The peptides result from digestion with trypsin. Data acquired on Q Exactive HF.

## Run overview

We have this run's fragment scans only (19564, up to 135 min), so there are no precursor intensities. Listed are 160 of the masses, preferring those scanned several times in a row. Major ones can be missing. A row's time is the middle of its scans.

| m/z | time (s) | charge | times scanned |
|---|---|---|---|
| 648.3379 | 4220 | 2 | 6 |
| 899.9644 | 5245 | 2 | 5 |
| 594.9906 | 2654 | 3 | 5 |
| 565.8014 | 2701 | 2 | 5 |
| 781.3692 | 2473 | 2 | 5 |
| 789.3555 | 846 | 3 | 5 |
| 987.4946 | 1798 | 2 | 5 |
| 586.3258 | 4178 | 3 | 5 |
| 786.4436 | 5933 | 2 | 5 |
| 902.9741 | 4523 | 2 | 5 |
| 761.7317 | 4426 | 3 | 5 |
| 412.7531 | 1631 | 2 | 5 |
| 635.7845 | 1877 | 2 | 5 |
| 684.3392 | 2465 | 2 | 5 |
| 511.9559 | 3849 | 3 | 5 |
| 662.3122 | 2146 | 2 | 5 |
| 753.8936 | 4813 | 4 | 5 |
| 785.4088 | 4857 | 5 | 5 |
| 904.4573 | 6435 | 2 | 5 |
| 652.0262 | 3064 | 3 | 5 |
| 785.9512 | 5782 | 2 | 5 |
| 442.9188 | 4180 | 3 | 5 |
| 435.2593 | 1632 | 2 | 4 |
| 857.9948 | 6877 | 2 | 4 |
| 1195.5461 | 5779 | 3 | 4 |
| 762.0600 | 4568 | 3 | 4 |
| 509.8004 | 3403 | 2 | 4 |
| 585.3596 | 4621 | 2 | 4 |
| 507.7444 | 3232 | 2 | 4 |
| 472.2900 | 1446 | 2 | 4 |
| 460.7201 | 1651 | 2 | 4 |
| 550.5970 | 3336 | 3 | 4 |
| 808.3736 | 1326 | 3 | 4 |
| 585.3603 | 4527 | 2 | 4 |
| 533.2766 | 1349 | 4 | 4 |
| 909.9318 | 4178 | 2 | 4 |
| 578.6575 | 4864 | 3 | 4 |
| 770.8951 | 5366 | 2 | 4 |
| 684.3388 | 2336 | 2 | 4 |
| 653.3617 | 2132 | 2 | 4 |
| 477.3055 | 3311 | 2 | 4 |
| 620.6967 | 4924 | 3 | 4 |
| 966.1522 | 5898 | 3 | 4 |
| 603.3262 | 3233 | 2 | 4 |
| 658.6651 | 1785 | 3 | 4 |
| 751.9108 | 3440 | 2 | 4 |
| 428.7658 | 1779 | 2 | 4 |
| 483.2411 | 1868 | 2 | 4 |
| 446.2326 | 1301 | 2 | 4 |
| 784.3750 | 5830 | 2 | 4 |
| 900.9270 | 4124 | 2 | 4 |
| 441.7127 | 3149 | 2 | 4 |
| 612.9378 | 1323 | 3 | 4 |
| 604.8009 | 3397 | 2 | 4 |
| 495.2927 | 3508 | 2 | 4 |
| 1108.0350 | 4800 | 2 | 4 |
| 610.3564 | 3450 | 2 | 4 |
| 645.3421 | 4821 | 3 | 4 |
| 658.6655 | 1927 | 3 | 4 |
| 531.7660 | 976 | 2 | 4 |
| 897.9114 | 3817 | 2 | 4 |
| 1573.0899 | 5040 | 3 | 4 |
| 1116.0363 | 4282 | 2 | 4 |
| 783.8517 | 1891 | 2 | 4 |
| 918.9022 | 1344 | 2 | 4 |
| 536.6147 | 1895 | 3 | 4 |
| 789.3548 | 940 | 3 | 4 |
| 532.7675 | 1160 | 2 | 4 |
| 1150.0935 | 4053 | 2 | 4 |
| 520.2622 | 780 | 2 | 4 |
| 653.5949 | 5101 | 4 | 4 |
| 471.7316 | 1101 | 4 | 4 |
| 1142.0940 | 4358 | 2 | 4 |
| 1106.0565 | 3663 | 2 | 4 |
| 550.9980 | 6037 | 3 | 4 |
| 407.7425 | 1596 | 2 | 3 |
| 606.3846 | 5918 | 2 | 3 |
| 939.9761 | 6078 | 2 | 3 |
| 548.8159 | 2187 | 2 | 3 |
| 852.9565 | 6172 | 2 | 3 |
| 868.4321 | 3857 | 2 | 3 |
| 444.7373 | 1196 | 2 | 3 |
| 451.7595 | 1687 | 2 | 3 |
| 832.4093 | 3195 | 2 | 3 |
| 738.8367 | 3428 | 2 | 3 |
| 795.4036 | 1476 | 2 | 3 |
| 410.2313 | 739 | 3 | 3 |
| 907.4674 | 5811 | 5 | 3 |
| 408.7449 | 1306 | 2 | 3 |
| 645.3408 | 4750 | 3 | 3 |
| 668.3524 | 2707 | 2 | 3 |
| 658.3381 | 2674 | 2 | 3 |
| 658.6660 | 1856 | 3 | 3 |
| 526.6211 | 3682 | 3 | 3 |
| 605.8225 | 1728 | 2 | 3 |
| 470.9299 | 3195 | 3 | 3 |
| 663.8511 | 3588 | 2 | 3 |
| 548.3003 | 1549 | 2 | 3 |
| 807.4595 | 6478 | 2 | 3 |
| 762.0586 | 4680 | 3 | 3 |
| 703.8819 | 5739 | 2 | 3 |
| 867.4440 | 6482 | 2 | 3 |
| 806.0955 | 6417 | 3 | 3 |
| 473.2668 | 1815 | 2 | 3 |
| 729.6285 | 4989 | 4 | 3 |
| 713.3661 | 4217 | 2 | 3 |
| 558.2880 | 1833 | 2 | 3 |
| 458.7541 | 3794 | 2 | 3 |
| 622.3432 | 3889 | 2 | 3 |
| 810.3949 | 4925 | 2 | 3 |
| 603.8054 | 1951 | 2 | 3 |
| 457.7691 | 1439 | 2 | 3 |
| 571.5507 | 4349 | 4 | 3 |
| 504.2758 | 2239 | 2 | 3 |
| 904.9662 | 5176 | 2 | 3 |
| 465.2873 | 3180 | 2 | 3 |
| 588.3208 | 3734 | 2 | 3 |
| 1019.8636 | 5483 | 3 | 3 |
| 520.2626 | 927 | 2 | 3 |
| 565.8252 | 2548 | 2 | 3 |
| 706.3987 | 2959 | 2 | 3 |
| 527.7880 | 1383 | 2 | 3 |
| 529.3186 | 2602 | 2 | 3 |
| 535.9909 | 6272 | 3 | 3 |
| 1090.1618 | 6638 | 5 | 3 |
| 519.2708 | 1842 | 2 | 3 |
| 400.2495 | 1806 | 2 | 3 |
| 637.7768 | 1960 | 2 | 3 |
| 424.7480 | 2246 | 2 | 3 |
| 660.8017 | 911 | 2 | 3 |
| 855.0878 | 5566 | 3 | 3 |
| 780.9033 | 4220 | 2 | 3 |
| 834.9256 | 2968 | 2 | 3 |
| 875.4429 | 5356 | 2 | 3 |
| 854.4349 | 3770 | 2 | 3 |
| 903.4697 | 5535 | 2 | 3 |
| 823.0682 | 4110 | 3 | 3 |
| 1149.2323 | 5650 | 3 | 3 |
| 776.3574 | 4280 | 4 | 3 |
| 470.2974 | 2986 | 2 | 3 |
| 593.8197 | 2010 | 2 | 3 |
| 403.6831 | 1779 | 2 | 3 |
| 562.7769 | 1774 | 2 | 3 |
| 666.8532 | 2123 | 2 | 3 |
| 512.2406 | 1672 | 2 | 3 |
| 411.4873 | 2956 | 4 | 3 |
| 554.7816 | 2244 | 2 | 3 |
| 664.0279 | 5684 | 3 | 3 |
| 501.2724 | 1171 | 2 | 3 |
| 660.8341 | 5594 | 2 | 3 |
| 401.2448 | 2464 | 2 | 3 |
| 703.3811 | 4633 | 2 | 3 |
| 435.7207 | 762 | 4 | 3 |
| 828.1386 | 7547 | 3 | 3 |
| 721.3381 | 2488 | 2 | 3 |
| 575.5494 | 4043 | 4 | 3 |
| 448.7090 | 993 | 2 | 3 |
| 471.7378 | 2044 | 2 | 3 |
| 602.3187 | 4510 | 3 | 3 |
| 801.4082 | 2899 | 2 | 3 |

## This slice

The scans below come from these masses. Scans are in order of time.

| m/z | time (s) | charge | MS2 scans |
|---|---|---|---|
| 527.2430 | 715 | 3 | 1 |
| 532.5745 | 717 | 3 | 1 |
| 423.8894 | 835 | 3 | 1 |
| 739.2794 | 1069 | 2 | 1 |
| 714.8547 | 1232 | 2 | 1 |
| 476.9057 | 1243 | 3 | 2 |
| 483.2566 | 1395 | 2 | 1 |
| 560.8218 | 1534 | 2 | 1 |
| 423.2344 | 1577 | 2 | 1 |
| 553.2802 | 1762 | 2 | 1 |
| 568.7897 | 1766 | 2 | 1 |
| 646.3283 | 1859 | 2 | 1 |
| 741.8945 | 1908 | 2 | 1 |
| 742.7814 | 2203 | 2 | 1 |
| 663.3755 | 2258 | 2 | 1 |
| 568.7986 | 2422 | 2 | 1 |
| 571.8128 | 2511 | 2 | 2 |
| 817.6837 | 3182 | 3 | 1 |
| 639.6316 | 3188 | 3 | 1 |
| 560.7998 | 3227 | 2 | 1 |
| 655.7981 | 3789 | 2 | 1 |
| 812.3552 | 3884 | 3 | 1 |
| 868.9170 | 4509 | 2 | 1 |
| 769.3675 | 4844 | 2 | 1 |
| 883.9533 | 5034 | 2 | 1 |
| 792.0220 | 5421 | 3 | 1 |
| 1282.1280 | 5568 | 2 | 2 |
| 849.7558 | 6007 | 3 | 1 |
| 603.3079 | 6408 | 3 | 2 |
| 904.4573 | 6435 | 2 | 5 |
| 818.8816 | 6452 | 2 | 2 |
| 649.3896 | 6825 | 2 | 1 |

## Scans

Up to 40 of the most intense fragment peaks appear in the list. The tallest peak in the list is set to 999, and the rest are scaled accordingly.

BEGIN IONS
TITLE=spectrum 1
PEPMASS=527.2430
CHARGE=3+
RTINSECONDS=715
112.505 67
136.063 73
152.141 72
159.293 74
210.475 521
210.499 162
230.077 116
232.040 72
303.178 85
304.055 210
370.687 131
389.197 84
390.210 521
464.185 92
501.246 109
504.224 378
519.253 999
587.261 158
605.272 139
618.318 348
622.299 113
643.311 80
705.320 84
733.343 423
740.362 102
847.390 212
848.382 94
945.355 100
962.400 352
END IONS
Interpretation: RTMDTQNDVESAGR
Chance of being right: 99%
Annotated peaks:
  230.077 internal ND
  303.178 y3+
  389.197 b3+
  390.210 y4+
  501.246 y5-H2O+
  504.224 b4+
  519.253 y5+
  587.261 b5-H2O+
  605.272 b5+
  618.318 y6+
  847.390 y8+
  962.400 b8+

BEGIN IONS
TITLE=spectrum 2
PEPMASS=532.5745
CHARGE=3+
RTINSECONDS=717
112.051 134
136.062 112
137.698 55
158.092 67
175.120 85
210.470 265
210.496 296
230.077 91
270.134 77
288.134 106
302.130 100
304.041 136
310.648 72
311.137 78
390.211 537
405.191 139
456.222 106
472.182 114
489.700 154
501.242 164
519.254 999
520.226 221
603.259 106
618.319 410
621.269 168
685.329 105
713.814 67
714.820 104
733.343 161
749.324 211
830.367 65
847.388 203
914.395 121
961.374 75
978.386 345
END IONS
Against scan 1, this peptide measures about 15.99 Da heavier. The peaks in common include that scan's y4+, y5+, y6+ and y8+. Shifted by that mass: scan 1's b3+ to 405.191, b4+ to 520.226, b5+ to 621.269, b8+ to 978.386.
Interpretation: RTM(ox)DTQNDVESAGR
Chance of being right: 99%
Annotated peaks:
  158.092 y1-NH3+
  175.120 y1+
  230.077 internal ND
  302.130 b5-H2O++
  311.137 b5++
  390.211 y4+
  405.191 b3+
  456.222 b4-CH4SO+
  489.700 b8++
  501.242 y5-H2O+
  519.254 y5+
  520.226 b4+
  603.259 b5-H2O+
  618.319 y6+
  621.269 b5+
  685.329 b6-CH4SO+
  733.343 y7+
  749.324 b6+
  830.367 y8-NH3+
  847.388 y8+
  914.395 b8-CH4SO+
  961.374 b8-NH3+
  978.386 b8+

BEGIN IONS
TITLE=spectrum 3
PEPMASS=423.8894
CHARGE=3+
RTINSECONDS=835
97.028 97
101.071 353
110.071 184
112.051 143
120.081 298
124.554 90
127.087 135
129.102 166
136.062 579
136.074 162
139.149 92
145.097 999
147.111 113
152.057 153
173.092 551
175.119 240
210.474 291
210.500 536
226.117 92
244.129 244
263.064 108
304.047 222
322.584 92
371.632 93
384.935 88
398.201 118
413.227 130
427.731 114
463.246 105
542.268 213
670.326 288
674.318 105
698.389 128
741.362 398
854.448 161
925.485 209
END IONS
Interpretation: TATAALAQETHR
Chance of being right: 98%
Annotated peaks:
  101.071 immonium Q
  110.071 immonium H
  145.097 a2+
  173.092 b2+
  175.119 y1+
  226.117 internal ATA-H2O
  244.129 internal ATA
  398.201 b5-H2O+
  413.227 y3+
  427.731 y7++
  463.246 y8++
  542.268 y4+
  670.326 y5+
  741.362 y6+
  854.448 y7+
  925.485 y8+

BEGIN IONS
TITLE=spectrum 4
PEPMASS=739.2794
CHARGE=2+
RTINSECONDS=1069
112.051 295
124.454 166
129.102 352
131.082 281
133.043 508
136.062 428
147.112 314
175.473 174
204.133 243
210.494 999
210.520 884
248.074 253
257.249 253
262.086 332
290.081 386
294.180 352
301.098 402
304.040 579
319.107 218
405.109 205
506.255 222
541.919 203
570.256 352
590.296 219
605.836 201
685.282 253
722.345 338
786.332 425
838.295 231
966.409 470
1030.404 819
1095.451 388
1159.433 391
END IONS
Interpretation: ASC(cam)EDETDM(ox)EFK
Chance of being right: 99%
Annotated peaks:
  129.102 y1-H2O+
  131.082 a2+
  133.043 immonium C(cam)
  147.112 y1+
  294.180 y2+
  301.098 b3-H2O+
  319.107 b3+
  405.109 internal C(cam)ED
  506.255 y4-CH4SO+
  570.256 y4+
  685.282 y5+
  786.332 y6+
  966.409 y8-CH4SO+
  1030.404 y8+
  1095.451 y9-CH4SO+
  1159.433 y9+

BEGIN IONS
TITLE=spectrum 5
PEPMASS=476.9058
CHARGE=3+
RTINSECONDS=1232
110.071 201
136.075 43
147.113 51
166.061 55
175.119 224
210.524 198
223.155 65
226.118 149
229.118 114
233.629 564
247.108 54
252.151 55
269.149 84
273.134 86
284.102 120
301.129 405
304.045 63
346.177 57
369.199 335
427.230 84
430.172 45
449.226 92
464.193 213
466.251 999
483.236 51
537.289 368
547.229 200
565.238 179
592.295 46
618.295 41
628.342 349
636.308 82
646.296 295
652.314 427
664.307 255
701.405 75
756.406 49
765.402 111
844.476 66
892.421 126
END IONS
Interpretation: YHYTVIDAPGHR
Chance of being right: 99%
Annotated peaks:
  110.071 immonium H
  136.075 immonium Y
  175.119 y1+
  226.118 internal APG
  229.118 internal ID
  233.629 y4++
  269.149 y5++
  273.134 a2+
  301.129 b2+
  369.199 y3+
  449.226 y4-NH3+
  464.193 b3+
  466.251 y4+
  537.289 y5+
  547.229 b4-H2O+
  565.238 b4+
  636.308 a5+
  646.296 b5-H2O+
  652.314 y6+
  664.307 b5+
  765.402 y7+
  892.421 b7+

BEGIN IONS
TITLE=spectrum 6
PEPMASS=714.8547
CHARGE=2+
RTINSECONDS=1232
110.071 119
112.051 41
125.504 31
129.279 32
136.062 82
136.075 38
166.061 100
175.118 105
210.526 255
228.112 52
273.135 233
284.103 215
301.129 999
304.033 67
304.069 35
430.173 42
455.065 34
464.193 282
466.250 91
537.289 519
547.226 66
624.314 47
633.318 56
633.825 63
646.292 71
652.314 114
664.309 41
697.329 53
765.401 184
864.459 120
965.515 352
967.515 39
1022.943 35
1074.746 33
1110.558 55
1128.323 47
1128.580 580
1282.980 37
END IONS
The same neutral mass as scan 5, at another charge and at about the same time. The peaks in common include scan 5's b2+, b3+, b5+, y1+, y4+, y5+, y6+ and y7+.
Interpretation: YHYTVIDAPGHR
Chance of being right: 99%
Annotated peaks:
  110.071 immonium H
  136.075 immonium Y
  175.118 y1+
  273.135 a2+
  301.129 b2+
  464.193 b3+
  466.250 y4+
  537.289 y5+
  547.226 b4-H2O+
  624.314 y11-H2O++
  633.318 y11++
  633.825 y11++ 13C
  646.292 b5-H2O+
  652.314 y6+
  664.309 b5+
  765.401 y7+
  864.459 y8+
  965.515 y9+
  1110.558 y10-H2O+
  1128.580 y10+

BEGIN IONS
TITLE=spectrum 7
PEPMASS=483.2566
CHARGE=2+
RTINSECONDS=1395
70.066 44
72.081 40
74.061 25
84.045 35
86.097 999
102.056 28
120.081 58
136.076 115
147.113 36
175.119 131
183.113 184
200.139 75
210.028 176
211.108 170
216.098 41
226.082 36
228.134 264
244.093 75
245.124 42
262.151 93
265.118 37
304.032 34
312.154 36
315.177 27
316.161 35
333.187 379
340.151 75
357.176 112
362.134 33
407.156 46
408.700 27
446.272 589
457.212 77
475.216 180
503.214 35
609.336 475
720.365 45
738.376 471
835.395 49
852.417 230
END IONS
Interpretation: LNEYLASR
Chance of being right: 99%
Annotated peaks:
  84.045 immonium E-H2O
  86.097 immonium L/I
  102.056 immonium E
  136.076 immonium Y
  175.119 y1+
  200.139 a2+
  211.108 b2-NH3+
  216.098 internal NE-CO
  226.082 internal NE-H2O
  228.134 b2+
  244.093 internal NE
  245.124 y2-NH3+
  262.151 y2+
  315.177 y3-H2O+
  316.161 y3-NH3+
  333.187 y3+
  340.151 b3-NH3+
  357.176 b3+
  407.156 internal NEY
  446.272 y4+
  503.214 b4-NH3+
  609.336 y5+
  720.365 y6-H2O+
  738.376 y6+
  835.395 y7-NH3+
  852.417 y7+

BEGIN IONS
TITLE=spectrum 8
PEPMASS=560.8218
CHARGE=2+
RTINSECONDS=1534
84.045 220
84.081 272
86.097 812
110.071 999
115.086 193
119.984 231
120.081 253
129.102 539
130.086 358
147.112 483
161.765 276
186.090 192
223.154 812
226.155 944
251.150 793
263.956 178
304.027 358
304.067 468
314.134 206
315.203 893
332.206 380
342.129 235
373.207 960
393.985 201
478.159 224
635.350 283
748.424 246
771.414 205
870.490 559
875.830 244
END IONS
Interpretation: HLVGEVLPEK
Chance of being right: 99%
Annotated peaks:
  84.045 immonium E-H2O
  84.081 immonium K-NH3
  86.097 immonium L/I
  110.071 immonium H
  129.102 y1-H2O+
  130.086 y1-NH3+
  147.112 y1+
  223.154 a2+
  251.150 b2+
  332.206 b3-H2O+
  373.207 y3+
  635.350 b6+
  748.424 b7+
  771.414 y7+
  870.490 y8+

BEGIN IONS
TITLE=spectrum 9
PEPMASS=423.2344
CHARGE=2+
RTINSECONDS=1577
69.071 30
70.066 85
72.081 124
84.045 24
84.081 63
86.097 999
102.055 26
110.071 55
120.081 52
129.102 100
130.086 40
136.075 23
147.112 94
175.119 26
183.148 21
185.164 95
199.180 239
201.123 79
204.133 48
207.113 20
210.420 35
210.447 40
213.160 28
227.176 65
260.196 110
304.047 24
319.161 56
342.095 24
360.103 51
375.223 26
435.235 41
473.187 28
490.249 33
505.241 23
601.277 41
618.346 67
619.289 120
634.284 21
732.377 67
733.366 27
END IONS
Interpretation: ILEDDLK
Chance of being right: 90%
Competing matches: LIEDDLK [5%]
Annotated peaks for the leading candidate:
  84.045 immonium E-H2O
  84.081 immonium K-NH3
  86.097 immonium L/I
  102.055 immonium E
  129.102 y1-H2O+
  130.086 y1-NH3+
  147.112 y1+
  199.180 a2+
  227.176 b2+
  260.196 y2+
  342.095 internal EDD-H2O
  360.103 internal EDD
  375.223 y3+
  473.187 internal LEDD
  490.249 y4+
  601.277 y5-H2O+
  619.289 y5+
  732.377 y6+

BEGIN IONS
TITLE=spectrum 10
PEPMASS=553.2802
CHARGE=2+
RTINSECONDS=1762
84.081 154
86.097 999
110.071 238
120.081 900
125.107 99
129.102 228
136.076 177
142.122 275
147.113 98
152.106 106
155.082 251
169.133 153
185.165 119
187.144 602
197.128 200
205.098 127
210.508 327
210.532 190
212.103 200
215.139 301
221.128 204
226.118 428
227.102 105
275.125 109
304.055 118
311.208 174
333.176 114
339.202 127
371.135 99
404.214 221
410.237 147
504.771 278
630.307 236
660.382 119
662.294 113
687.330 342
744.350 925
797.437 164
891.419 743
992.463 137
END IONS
Interpretation: LTFGGPEAGEK
Chance of being right: 99%
Annotated peaks:
  84.081 immonium K-NH3
  86.097 immonium L/I
  120.081 immonium F
  129.102 y1-H2O+
  147.113 y1+
  155.082 internal GP
  187.144 a2+
  197.128 b2-H2O+
  205.098 internal FG
  212.103 internal GGP
  215.139 b2+
  227.102 internal PE
  333.176 y3+
  404.214 y4+
  630.307 y6+
  687.330 y7+
  744.350 y8+
  891.419 y9+
  992.463 y10+

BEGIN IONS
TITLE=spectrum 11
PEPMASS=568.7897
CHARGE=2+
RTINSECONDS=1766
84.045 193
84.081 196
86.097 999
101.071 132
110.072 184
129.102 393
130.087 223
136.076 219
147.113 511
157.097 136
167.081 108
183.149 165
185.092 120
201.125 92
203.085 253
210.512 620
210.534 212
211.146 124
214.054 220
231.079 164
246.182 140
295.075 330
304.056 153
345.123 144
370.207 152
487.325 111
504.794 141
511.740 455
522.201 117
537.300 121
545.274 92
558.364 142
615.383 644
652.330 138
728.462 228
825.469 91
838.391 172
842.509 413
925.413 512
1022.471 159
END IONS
Interpretation: M(ox)M(ox)NLGAQLVK
Chance of being right: 90%
Annotated peaks:
  84.045 immonium Q-NH3
  84.081 immonium K-NH3
  86.097 immonium L/I
  101.071 immonium Q
  129.102 y1-H2O+
  130.087 y1-NH3+
  147.113 y1+
  231.079 b2-CH4SO+
  246.182 y2+
  295.075 b2+
  345.123 b3-CH4SO+
  370.207 internal LGAQ
  487.325 y4+
  522.201 b4+
  558.364 y5+
  615.383 y6+
  728.462 y7+
  842.509 y8+

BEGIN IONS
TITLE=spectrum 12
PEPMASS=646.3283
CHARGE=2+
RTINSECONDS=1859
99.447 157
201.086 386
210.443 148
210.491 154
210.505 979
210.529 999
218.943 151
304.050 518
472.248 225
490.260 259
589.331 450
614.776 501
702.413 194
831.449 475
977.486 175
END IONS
Interpretation: AEIM(ox)EIVQQSK
Chance of being right: 90%
Annotated peaks:
  201.086 b2+
  472.248 y4-H2O+
  490.260 y4+
  589.331 y5+
  702.413 y6+
  831.449 y7+

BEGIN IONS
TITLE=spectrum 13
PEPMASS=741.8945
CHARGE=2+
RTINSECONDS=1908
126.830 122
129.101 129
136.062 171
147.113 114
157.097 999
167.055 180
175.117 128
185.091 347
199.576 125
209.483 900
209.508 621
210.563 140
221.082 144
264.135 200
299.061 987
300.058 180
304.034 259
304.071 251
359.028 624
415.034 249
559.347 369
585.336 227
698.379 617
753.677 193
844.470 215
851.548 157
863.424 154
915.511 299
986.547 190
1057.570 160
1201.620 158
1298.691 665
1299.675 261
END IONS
Interpretation: SPPGSAAAGEVPTTIK
Chance of being right: 99%
Annotated peaks:
  129.101 y1-H2O+
  147.113 y1+
  157.097 a2+
  185.091 b2+
  264.135 b3-H2O+
  559.347 y5+
  698.379 y15++
  844.470 y8+
  915.511 y9+
  986.547 y10+
  1057.570 y11+
  1201.620 y13+
  1298.691 y14+

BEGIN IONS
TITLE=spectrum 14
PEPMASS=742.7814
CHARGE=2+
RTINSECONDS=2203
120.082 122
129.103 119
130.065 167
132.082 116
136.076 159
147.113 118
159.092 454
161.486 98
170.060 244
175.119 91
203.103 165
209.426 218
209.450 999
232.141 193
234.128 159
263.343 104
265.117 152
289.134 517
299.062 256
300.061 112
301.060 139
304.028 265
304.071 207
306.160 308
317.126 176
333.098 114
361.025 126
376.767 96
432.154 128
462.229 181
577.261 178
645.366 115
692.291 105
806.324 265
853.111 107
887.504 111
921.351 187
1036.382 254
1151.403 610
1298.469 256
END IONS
Interpretation: WFDDDNDDTEGR
Chance of being right: 99%
Annotated peaks:
  120.082 immonium F
  159.092 immonium W
  175.119 y1+
  232.141 y2+
  306.160 a2+
  462.229 y4+
  577.261 y5+
  692.291 y6+
  806.324 y7+
  921.351 y8+
  1036.382 y9+
  1151.403 y10+
  1298.469 y11+

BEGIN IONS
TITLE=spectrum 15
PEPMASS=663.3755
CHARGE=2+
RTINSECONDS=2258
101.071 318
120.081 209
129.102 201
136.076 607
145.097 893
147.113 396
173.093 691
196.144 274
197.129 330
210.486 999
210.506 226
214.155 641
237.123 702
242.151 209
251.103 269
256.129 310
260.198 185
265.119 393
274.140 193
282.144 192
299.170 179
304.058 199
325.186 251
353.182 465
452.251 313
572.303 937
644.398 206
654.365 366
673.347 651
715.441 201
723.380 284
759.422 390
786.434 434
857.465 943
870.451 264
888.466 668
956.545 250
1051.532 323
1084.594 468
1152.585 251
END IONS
Interpretation: QLGAVALTPEQAK
Chance of being right: 99%
Annotated peaks:
  101.071 a1+
  129.102 y1-H2O+
  147.113 y1+
  214.155 a2+
  242.151 b2+
  282.144 b3-NH3+
  299.170 b3+
  353.182 b4-NH3+
  452.251 b5-NH3+
  572.303 y5+
  654.365 p-H2O++
  673.347 y6+
  786.434 y7+
  857.465 y8+
  956.545 y9+
  1084.594 y11+

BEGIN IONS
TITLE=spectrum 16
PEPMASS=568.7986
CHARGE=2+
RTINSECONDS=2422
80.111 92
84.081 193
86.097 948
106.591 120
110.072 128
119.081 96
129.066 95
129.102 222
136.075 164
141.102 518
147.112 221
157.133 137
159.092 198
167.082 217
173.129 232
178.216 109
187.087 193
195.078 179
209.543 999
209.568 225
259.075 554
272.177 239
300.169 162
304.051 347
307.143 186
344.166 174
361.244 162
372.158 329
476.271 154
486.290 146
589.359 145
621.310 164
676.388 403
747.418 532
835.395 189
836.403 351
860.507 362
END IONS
Interpretation: EM(ox)LASIDTLK
Chance of being right: 99%
Annotated peaks:
  84.081 immonium K-NH3
  86.097 immonium L/I
  129.102 y1-H2O+
  147.112 y1+
  259.075 b2-H2O+
  361.244 y3+
  372.158 b3-H2O+
  476.271 y4+
  589.359 y5+
  676.388 y6+
  747.418 y7+
  860.507 y8+

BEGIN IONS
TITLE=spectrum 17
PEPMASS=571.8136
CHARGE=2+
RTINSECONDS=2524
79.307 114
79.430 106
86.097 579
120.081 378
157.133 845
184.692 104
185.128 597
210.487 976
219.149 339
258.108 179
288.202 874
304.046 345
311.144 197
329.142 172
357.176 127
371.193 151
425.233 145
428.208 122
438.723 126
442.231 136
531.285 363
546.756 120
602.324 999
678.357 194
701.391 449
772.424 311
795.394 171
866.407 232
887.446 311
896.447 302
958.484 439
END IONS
Interpretation: ALADAVAAGDLR
Chance of being right: 99%
Annotated peaks:
  86.097 immonium L/I
  157.133 a2+
  185.128 b2+
  258.108 internal ADA
  288.202 y2+
  357.176 internal ADAV
  371.193 b4+
  442.231 b5+
  531.285 y5+
  602.324 y6+
  701.391 y7+
  772.424 y8+
  887.446 y9+
  958.484 y10+

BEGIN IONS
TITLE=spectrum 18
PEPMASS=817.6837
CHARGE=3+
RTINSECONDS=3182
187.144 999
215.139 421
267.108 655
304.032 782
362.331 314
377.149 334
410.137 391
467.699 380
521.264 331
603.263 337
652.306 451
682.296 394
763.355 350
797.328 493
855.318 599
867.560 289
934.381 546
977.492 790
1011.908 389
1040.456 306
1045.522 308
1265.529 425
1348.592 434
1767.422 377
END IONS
Interpretation: HEQTDEDIAFLM(ox)AHDSDDFAK
Chance of being right: 90%
Annotated peaks:
  267.108 b2+
  467.699 y8++
  682.296 y6+
  797.328 y7+
  855.318 b7+
  934.381 y8+
  1265.529 y11+

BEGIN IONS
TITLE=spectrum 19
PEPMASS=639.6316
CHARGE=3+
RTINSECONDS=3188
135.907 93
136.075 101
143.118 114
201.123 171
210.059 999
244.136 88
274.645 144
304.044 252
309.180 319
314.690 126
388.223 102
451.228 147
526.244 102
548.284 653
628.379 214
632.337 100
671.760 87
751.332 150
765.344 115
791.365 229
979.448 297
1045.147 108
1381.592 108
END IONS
Interpretation: VEGLHNDVDFNEPFER
Chance of being right: 90%
Annotated peaks:
  201.123 a2+
  274.645 y4++
  451.228 y3+
  548.284 y4+
  751.332 y12-NH3++
  765.344 b7+
  791.365 y6+
  979.448 b9+
  1381.592 y11+

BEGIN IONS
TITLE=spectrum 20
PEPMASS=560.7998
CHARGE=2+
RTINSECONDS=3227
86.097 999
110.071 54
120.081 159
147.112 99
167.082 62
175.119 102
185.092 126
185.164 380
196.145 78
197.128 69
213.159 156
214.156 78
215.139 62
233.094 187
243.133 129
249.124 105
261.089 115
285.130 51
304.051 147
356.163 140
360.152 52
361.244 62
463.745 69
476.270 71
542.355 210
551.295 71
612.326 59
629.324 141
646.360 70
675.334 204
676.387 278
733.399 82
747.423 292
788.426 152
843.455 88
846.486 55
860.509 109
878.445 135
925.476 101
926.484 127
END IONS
Against scan 16, this peptide measures about 16.00 Da lighter. Shared peaks include that scan's y1+, y3+, y4+, y6+, y7+ and y8+.
Interpretation: EMLASIDTLK
Chance of being right: 99%
Annotated peaks:
  86.097 immonium L/I
  147.112 y1+
  197.128 internal TL-H2O
  215.139 internal TL
  233.094 a2+
  261.089 b2+
  356.163 b3-H2O+
  361.244 y3+
  476.270 y4+
  676.387 y6+
  747.423 y7+
  860.509 y8+

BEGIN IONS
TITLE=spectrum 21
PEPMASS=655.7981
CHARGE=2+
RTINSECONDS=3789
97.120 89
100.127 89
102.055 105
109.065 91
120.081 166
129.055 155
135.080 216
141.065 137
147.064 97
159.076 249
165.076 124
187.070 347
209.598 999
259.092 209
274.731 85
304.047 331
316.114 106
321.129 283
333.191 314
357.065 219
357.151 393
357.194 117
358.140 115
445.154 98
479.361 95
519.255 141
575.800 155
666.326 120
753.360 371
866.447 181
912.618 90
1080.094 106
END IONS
Interpretation: GEEEISFADWK
Chance of being right: 99%
Annotated peaks:
  102.055 immonium E
  120.081 immonium F
  159.076 a2+
  187.070 b2+
  316.114 b3+
  333.191 y2+
  445.154 b4+
  519.255 y4+
  666.326 y5+
  753.360 y6+
  866.447 y7+

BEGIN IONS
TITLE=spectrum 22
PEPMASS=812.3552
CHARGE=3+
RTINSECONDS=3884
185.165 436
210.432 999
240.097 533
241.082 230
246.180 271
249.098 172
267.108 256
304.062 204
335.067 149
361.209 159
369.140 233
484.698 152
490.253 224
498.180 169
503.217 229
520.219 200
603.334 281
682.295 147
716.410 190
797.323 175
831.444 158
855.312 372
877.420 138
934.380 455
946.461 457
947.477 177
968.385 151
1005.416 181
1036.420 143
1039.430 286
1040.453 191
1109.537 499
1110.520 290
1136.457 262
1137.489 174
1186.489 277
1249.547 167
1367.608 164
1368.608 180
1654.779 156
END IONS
Against scan 18, the neutral mass is about 15.99 Da lighter. The peaks in common include scan 18's b2+, b7+, y6+, y7+ and y8+. Shifted by that mass: that scan's y11+ to 1249.547.
Interpretation: HEQTDEDIAFLMAHDSDDFAK
Chance of being right: 99%
Annotated peaks:
  240.097 b4-NH3++
  249.098 b2-H2O+
  267.108 b2+
  484.698 b8++
  503.217 y9++
  520.219 b9++
  682.295 y6+
  797.323 y7+
  855.312 b7+
  934.380 y8+
  968.385 b8+
  1005.416 y9+
  1039.430 b9+
  1136.457 y10+
  1186.489 b10+
  1249.547 y11+

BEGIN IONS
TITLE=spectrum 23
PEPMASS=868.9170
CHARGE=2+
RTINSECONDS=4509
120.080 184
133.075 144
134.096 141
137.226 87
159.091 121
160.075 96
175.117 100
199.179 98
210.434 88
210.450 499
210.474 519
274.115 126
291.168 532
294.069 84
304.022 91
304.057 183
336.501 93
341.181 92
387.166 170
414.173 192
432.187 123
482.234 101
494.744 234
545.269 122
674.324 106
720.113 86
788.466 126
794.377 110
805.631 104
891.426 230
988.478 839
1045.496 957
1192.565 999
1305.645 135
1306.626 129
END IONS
Interpretation: WSGTIFGPPGTAFENR
Chance of being right: 90%
Annotated peaks:
  120.080 immonium F
  159.091 immonium W
  175.117 y1+
  274.115 b2+
  414.173 b4-H2O+
  432.187 b4+
  494.744 y9++
  545.269 b5+
  674.324 b6-H2O+
  794.377 y7+
  891.426 y8+
  988.478 y9+
  1045.496 y10+
  1192.565 y11+
  1305.645 y12+

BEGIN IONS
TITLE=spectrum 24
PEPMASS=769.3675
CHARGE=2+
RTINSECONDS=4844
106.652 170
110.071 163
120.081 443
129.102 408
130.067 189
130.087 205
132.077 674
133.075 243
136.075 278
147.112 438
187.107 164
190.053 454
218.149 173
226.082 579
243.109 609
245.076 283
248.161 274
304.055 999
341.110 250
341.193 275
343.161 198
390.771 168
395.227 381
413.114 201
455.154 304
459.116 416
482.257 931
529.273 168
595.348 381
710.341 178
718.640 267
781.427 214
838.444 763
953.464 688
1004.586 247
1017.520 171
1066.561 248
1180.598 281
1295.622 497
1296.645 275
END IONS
Interpretation: NQDNLDGWLSFTK
Chance of being right: 99%
Annotated peaks:
  120.081 immonium F
  129.102 y1-H2O+
  130.087 y1-NH3+
  147.112 y1+
  226.082 b2-NH3+
  243.109 b2+
  248.161 y2+
  341.110 b3-NH3+
  343.161 internal DNL
  395.227 y3+
  455.154 b4-NH3+
  482.257 y4+
  595.348 y5+
  781.427 y6+
  838.444 y7+
  953.464 y8+
  1066.561 y9+
  1180.598 y10+
  1295.622 y11+

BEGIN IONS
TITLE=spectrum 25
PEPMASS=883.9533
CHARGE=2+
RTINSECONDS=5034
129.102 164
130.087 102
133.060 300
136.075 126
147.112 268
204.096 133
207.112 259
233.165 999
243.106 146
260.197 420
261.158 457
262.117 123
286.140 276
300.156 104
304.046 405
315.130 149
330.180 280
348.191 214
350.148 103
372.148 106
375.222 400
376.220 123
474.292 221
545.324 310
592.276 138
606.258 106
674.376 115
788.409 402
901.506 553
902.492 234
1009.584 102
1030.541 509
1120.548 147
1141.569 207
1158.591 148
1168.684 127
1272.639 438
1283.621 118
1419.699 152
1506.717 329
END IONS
Interpretation: FLSFNQELNEAVDLK
Chance of being right: 99%
Annotated peaks:
  129.102 y1-H2O+
  130.087 y1-NH3+
  147.112 y1+
  233.165 a2+
  243.106 internal NQ
  260.197 y2+
  261.158 b2+
  262.117 internal FN
  286.140 internal AVD
  300.156 internal EAV
  315.130 internal NEA
  330.180 b3-H2O+
  348.191 b3+
  372.148 internal NQE
  375.222 y3+
  474.292 y4+
  545.324 y5+
  592.276 b5-NH3+
  674.376 y6+
  788.409 y7+
  901.506 y8+
  1030.541 y9+
  1141.569 y10-NH3+
  1158.591 y10+
  1272.639 y11+
  1419.699 y12+
  1506.717 y13+

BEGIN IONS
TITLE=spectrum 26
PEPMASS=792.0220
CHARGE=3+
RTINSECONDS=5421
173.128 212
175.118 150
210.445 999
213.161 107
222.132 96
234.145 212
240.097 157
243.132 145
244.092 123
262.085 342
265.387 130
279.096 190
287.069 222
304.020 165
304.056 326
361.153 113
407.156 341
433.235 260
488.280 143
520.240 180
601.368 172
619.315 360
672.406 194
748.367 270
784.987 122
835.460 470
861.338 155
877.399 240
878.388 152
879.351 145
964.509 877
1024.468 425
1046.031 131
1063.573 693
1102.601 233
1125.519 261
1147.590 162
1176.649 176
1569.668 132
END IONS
Interpretation: NM(ox)VESSGASIEQTFEEWAQSK
Chance of being right: 99%
Annotated peaks:
  234.145 y2+
  262.085 b2+
  361.153 b3+
  433.235 y4+
  619.315 y5+
  748.367 y6+
  861.338 b9-H2O+
  877.399 y7+
  879.351 b9+
  1024.468 y8+
  1125.519 y9+

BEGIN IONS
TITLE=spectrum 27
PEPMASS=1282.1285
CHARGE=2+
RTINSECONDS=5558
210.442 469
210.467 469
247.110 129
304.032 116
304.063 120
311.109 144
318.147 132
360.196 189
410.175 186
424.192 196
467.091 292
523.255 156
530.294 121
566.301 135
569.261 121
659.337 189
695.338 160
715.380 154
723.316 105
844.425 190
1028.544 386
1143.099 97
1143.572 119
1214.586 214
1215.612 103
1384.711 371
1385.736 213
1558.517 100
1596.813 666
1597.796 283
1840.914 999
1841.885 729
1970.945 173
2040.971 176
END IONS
Interpretation: LYM(ox)VAEPFPDGLADAIEAGQVNAR
Chance of being right: 90%
Annotated peaks:
  247.110 internal M(ox)V
  318.147 internal M(ox)VA
  360.196 y3+
  410.175 internal YM(ox)V
  424.192 b3+
  523.255 b4+
  530.294 b5-CH4SO+
  659.337 b6-CH4SO+
  715.380 y7+
  844.425 y8+
  1028.544 y10+
  1143.572 y11+
  1384.711 y14+
  1840.914 y18+
  2040.971 y20+

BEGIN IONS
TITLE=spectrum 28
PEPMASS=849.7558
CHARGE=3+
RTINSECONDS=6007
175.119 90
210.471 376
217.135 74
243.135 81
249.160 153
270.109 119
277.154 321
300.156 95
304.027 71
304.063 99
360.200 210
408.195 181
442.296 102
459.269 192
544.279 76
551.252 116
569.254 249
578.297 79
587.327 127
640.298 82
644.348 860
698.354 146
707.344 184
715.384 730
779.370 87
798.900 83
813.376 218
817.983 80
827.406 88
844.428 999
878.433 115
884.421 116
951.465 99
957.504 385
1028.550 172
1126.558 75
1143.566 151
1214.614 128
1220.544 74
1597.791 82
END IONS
Relative to scan 27, this peptide measures about 16.00 Da lighter. Shared peaks include that scan's y3+, y7+, y8+, y10+ and y11+. Shifted by that mass: that scan's b3+ to 408.195.
Interpretation: LYMVAEPFPDGLADAIEAGQVNAR
Chance of being right: 99%
Annotated peaks:
  175.119 y1+
  243.135 internal IE
  249.160 a2+
  270.109 internal PDG
  277.154 b2+
  300.156 internal VAE
  360.200 y3+
  408.195 b3+
  459.269 y4+
  569.254 internal PDGLAD
  578.297 b5+
  587.327 y5+
  644.348 y6+
  698.354 y7-NH3+
  707.344 b6+
  715.384 y7+
  798.900 y16++
  827.406 y8-NH3+
  844.428 y8+
  951.465 b8+
  957.504 y9+
  1028.550 y10+
  1126.558 y11-NH3+
  1143.566 y11+
  1214.614 y12+

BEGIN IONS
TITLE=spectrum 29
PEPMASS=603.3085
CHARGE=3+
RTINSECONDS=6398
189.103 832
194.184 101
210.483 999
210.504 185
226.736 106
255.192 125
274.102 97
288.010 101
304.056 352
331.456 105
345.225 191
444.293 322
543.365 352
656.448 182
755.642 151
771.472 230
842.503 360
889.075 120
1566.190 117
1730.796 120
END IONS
Interpretation: SGETEDSFIADLVVGLR
Chance of being right: 90%
Annotated peaks:
  274.102 b3+
  345.225 y3+
  444.293 y4+
  543.365 y5+
  656.448 y6+
  771.472 y7+
  842.503 y8+

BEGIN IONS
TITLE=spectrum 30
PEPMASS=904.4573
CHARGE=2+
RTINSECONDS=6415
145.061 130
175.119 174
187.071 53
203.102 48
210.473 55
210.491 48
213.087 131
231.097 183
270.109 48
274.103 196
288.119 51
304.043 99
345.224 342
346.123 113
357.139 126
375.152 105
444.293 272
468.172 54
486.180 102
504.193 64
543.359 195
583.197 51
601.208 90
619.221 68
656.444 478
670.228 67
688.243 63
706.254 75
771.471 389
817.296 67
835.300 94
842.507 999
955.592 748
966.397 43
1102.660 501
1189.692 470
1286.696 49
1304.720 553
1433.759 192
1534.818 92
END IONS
Same neutral mass as scan 29, at another charge and at about the same time. The peaks in common include that scan's b3+, y3+, y4+, y5+, y6+, y7+ and y8+.
Interpretation: SGETEDSFIADLVVGLR
Chance of being right: 99%
Annotated peaks:
  145.061 b2+
  175.119 y1+
  187.071 internal GE
  203.102 internal ET-CO
  213.087 internal ET-H2O
  231.097 internal ET
  270.109 internal GET-H2O
  274.103 b3+
  288.119 internal GET
  345.224 y3+
  346.123 internal TED
  357.139 b4-H2O+
  375.152 b4+
  444.293 y4+
  486.180 b5-H2O+
  504.193 b5+
  543.359 y5+
  601.208 b6-H2O+
  619.221 b6+
  656.444 y6+
  688.243 b7-H2O+
  706.254 b7+
  771.471 y7+
  842.507 y8+
  955.592 y9+
  966.397 b9+
  1102.660 y10+
  1189.692 y11+
  1304.720 y12+
  1433.759 y13+
  1534.818 y14+

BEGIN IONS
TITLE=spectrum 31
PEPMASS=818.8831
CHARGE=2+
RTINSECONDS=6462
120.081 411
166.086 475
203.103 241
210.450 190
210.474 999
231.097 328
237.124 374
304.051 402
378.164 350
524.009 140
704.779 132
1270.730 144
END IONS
Interpretation: TEFLSFM(ox)NTELAAF
Chance of being right: 85%
Annotated peaks:
  120.081 immonium F
  166.086 y1+
  203.103 a2+
  231.097 b2+
  237.124 y2+
  378.164 b3+

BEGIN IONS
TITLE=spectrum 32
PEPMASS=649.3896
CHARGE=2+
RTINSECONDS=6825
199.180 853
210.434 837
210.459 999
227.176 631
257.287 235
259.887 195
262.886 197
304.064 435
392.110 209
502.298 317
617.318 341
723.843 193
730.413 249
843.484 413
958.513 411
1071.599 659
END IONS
Interpretation: ILLDLLDVLDR
Chance of being right: 99%
Annotated peaks:
  199.180 a2+
  227.176 b2+
  502.298 y4+
  617.318 y5+
  730.413 y6+
  843.484 y7+
  958.513 y8+
  1071.599 y9+

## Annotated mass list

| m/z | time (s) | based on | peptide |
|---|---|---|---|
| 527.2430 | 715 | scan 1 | RTMDTQNDVESAGR |
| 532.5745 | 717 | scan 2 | RTM(ox)DTQNDVESAGR |
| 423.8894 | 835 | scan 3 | TATAALAQETHR |
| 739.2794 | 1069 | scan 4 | ASC(cam)EDETDM(ox)EFK |
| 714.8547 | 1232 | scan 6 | YHYTVIDAPGHR |
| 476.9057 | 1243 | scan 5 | YHYTVIDAPGHR |
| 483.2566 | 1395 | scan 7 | LNEYLASR |
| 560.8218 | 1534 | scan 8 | HLVGEVLPEK |
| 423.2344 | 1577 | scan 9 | ILEDDLK |
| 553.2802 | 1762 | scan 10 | LTFGGPEAGEK |
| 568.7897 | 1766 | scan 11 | M(ox)M(ox)NLGAQLVK |
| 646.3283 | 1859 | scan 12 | AEIM(ox)EIVQQSK |
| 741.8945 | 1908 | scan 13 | SPPGSAAAGEVPTTIK |
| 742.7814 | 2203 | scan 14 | WFDDDNDDTEGR |
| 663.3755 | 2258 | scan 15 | QLGAVALTPEQAK |
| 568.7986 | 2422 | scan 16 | EM(ox)LASIDTLK |
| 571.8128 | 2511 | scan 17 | ALADAVAAGDLR |
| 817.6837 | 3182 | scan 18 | HEQTDEDIAFLM(ox)AHDSDDFAK |
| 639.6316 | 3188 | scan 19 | VEGLHNDVDFNEPFER |
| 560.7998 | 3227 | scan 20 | EMLASIDTLK |
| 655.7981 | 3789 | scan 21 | GEEEISFADWK |
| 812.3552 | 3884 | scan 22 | HEQTDEDIAFLMAHDSDDFAK |
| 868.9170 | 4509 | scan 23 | WSGTIFGPPGTAFENR |
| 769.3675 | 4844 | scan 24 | NQDNLDGWLSFTK |
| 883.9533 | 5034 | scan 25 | FLSFNQELNEAVDLK |
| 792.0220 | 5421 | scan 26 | NM(ox)VESSGASIEQTFEEWAQSK |
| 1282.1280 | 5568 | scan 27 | LYM(ox)VAEPFPDGLADAIEAGQVNAR |
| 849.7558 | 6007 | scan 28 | LYMVAEPFPDGLADAIEAGQVNAR |
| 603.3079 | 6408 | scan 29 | SGETEDSFIADLVVGLR |
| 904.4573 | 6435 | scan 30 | SGETEDSFIADLVVGLR |
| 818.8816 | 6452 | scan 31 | TEFLSFM(ox)NTELAAF |
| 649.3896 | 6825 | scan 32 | ILLDLLDVLDR |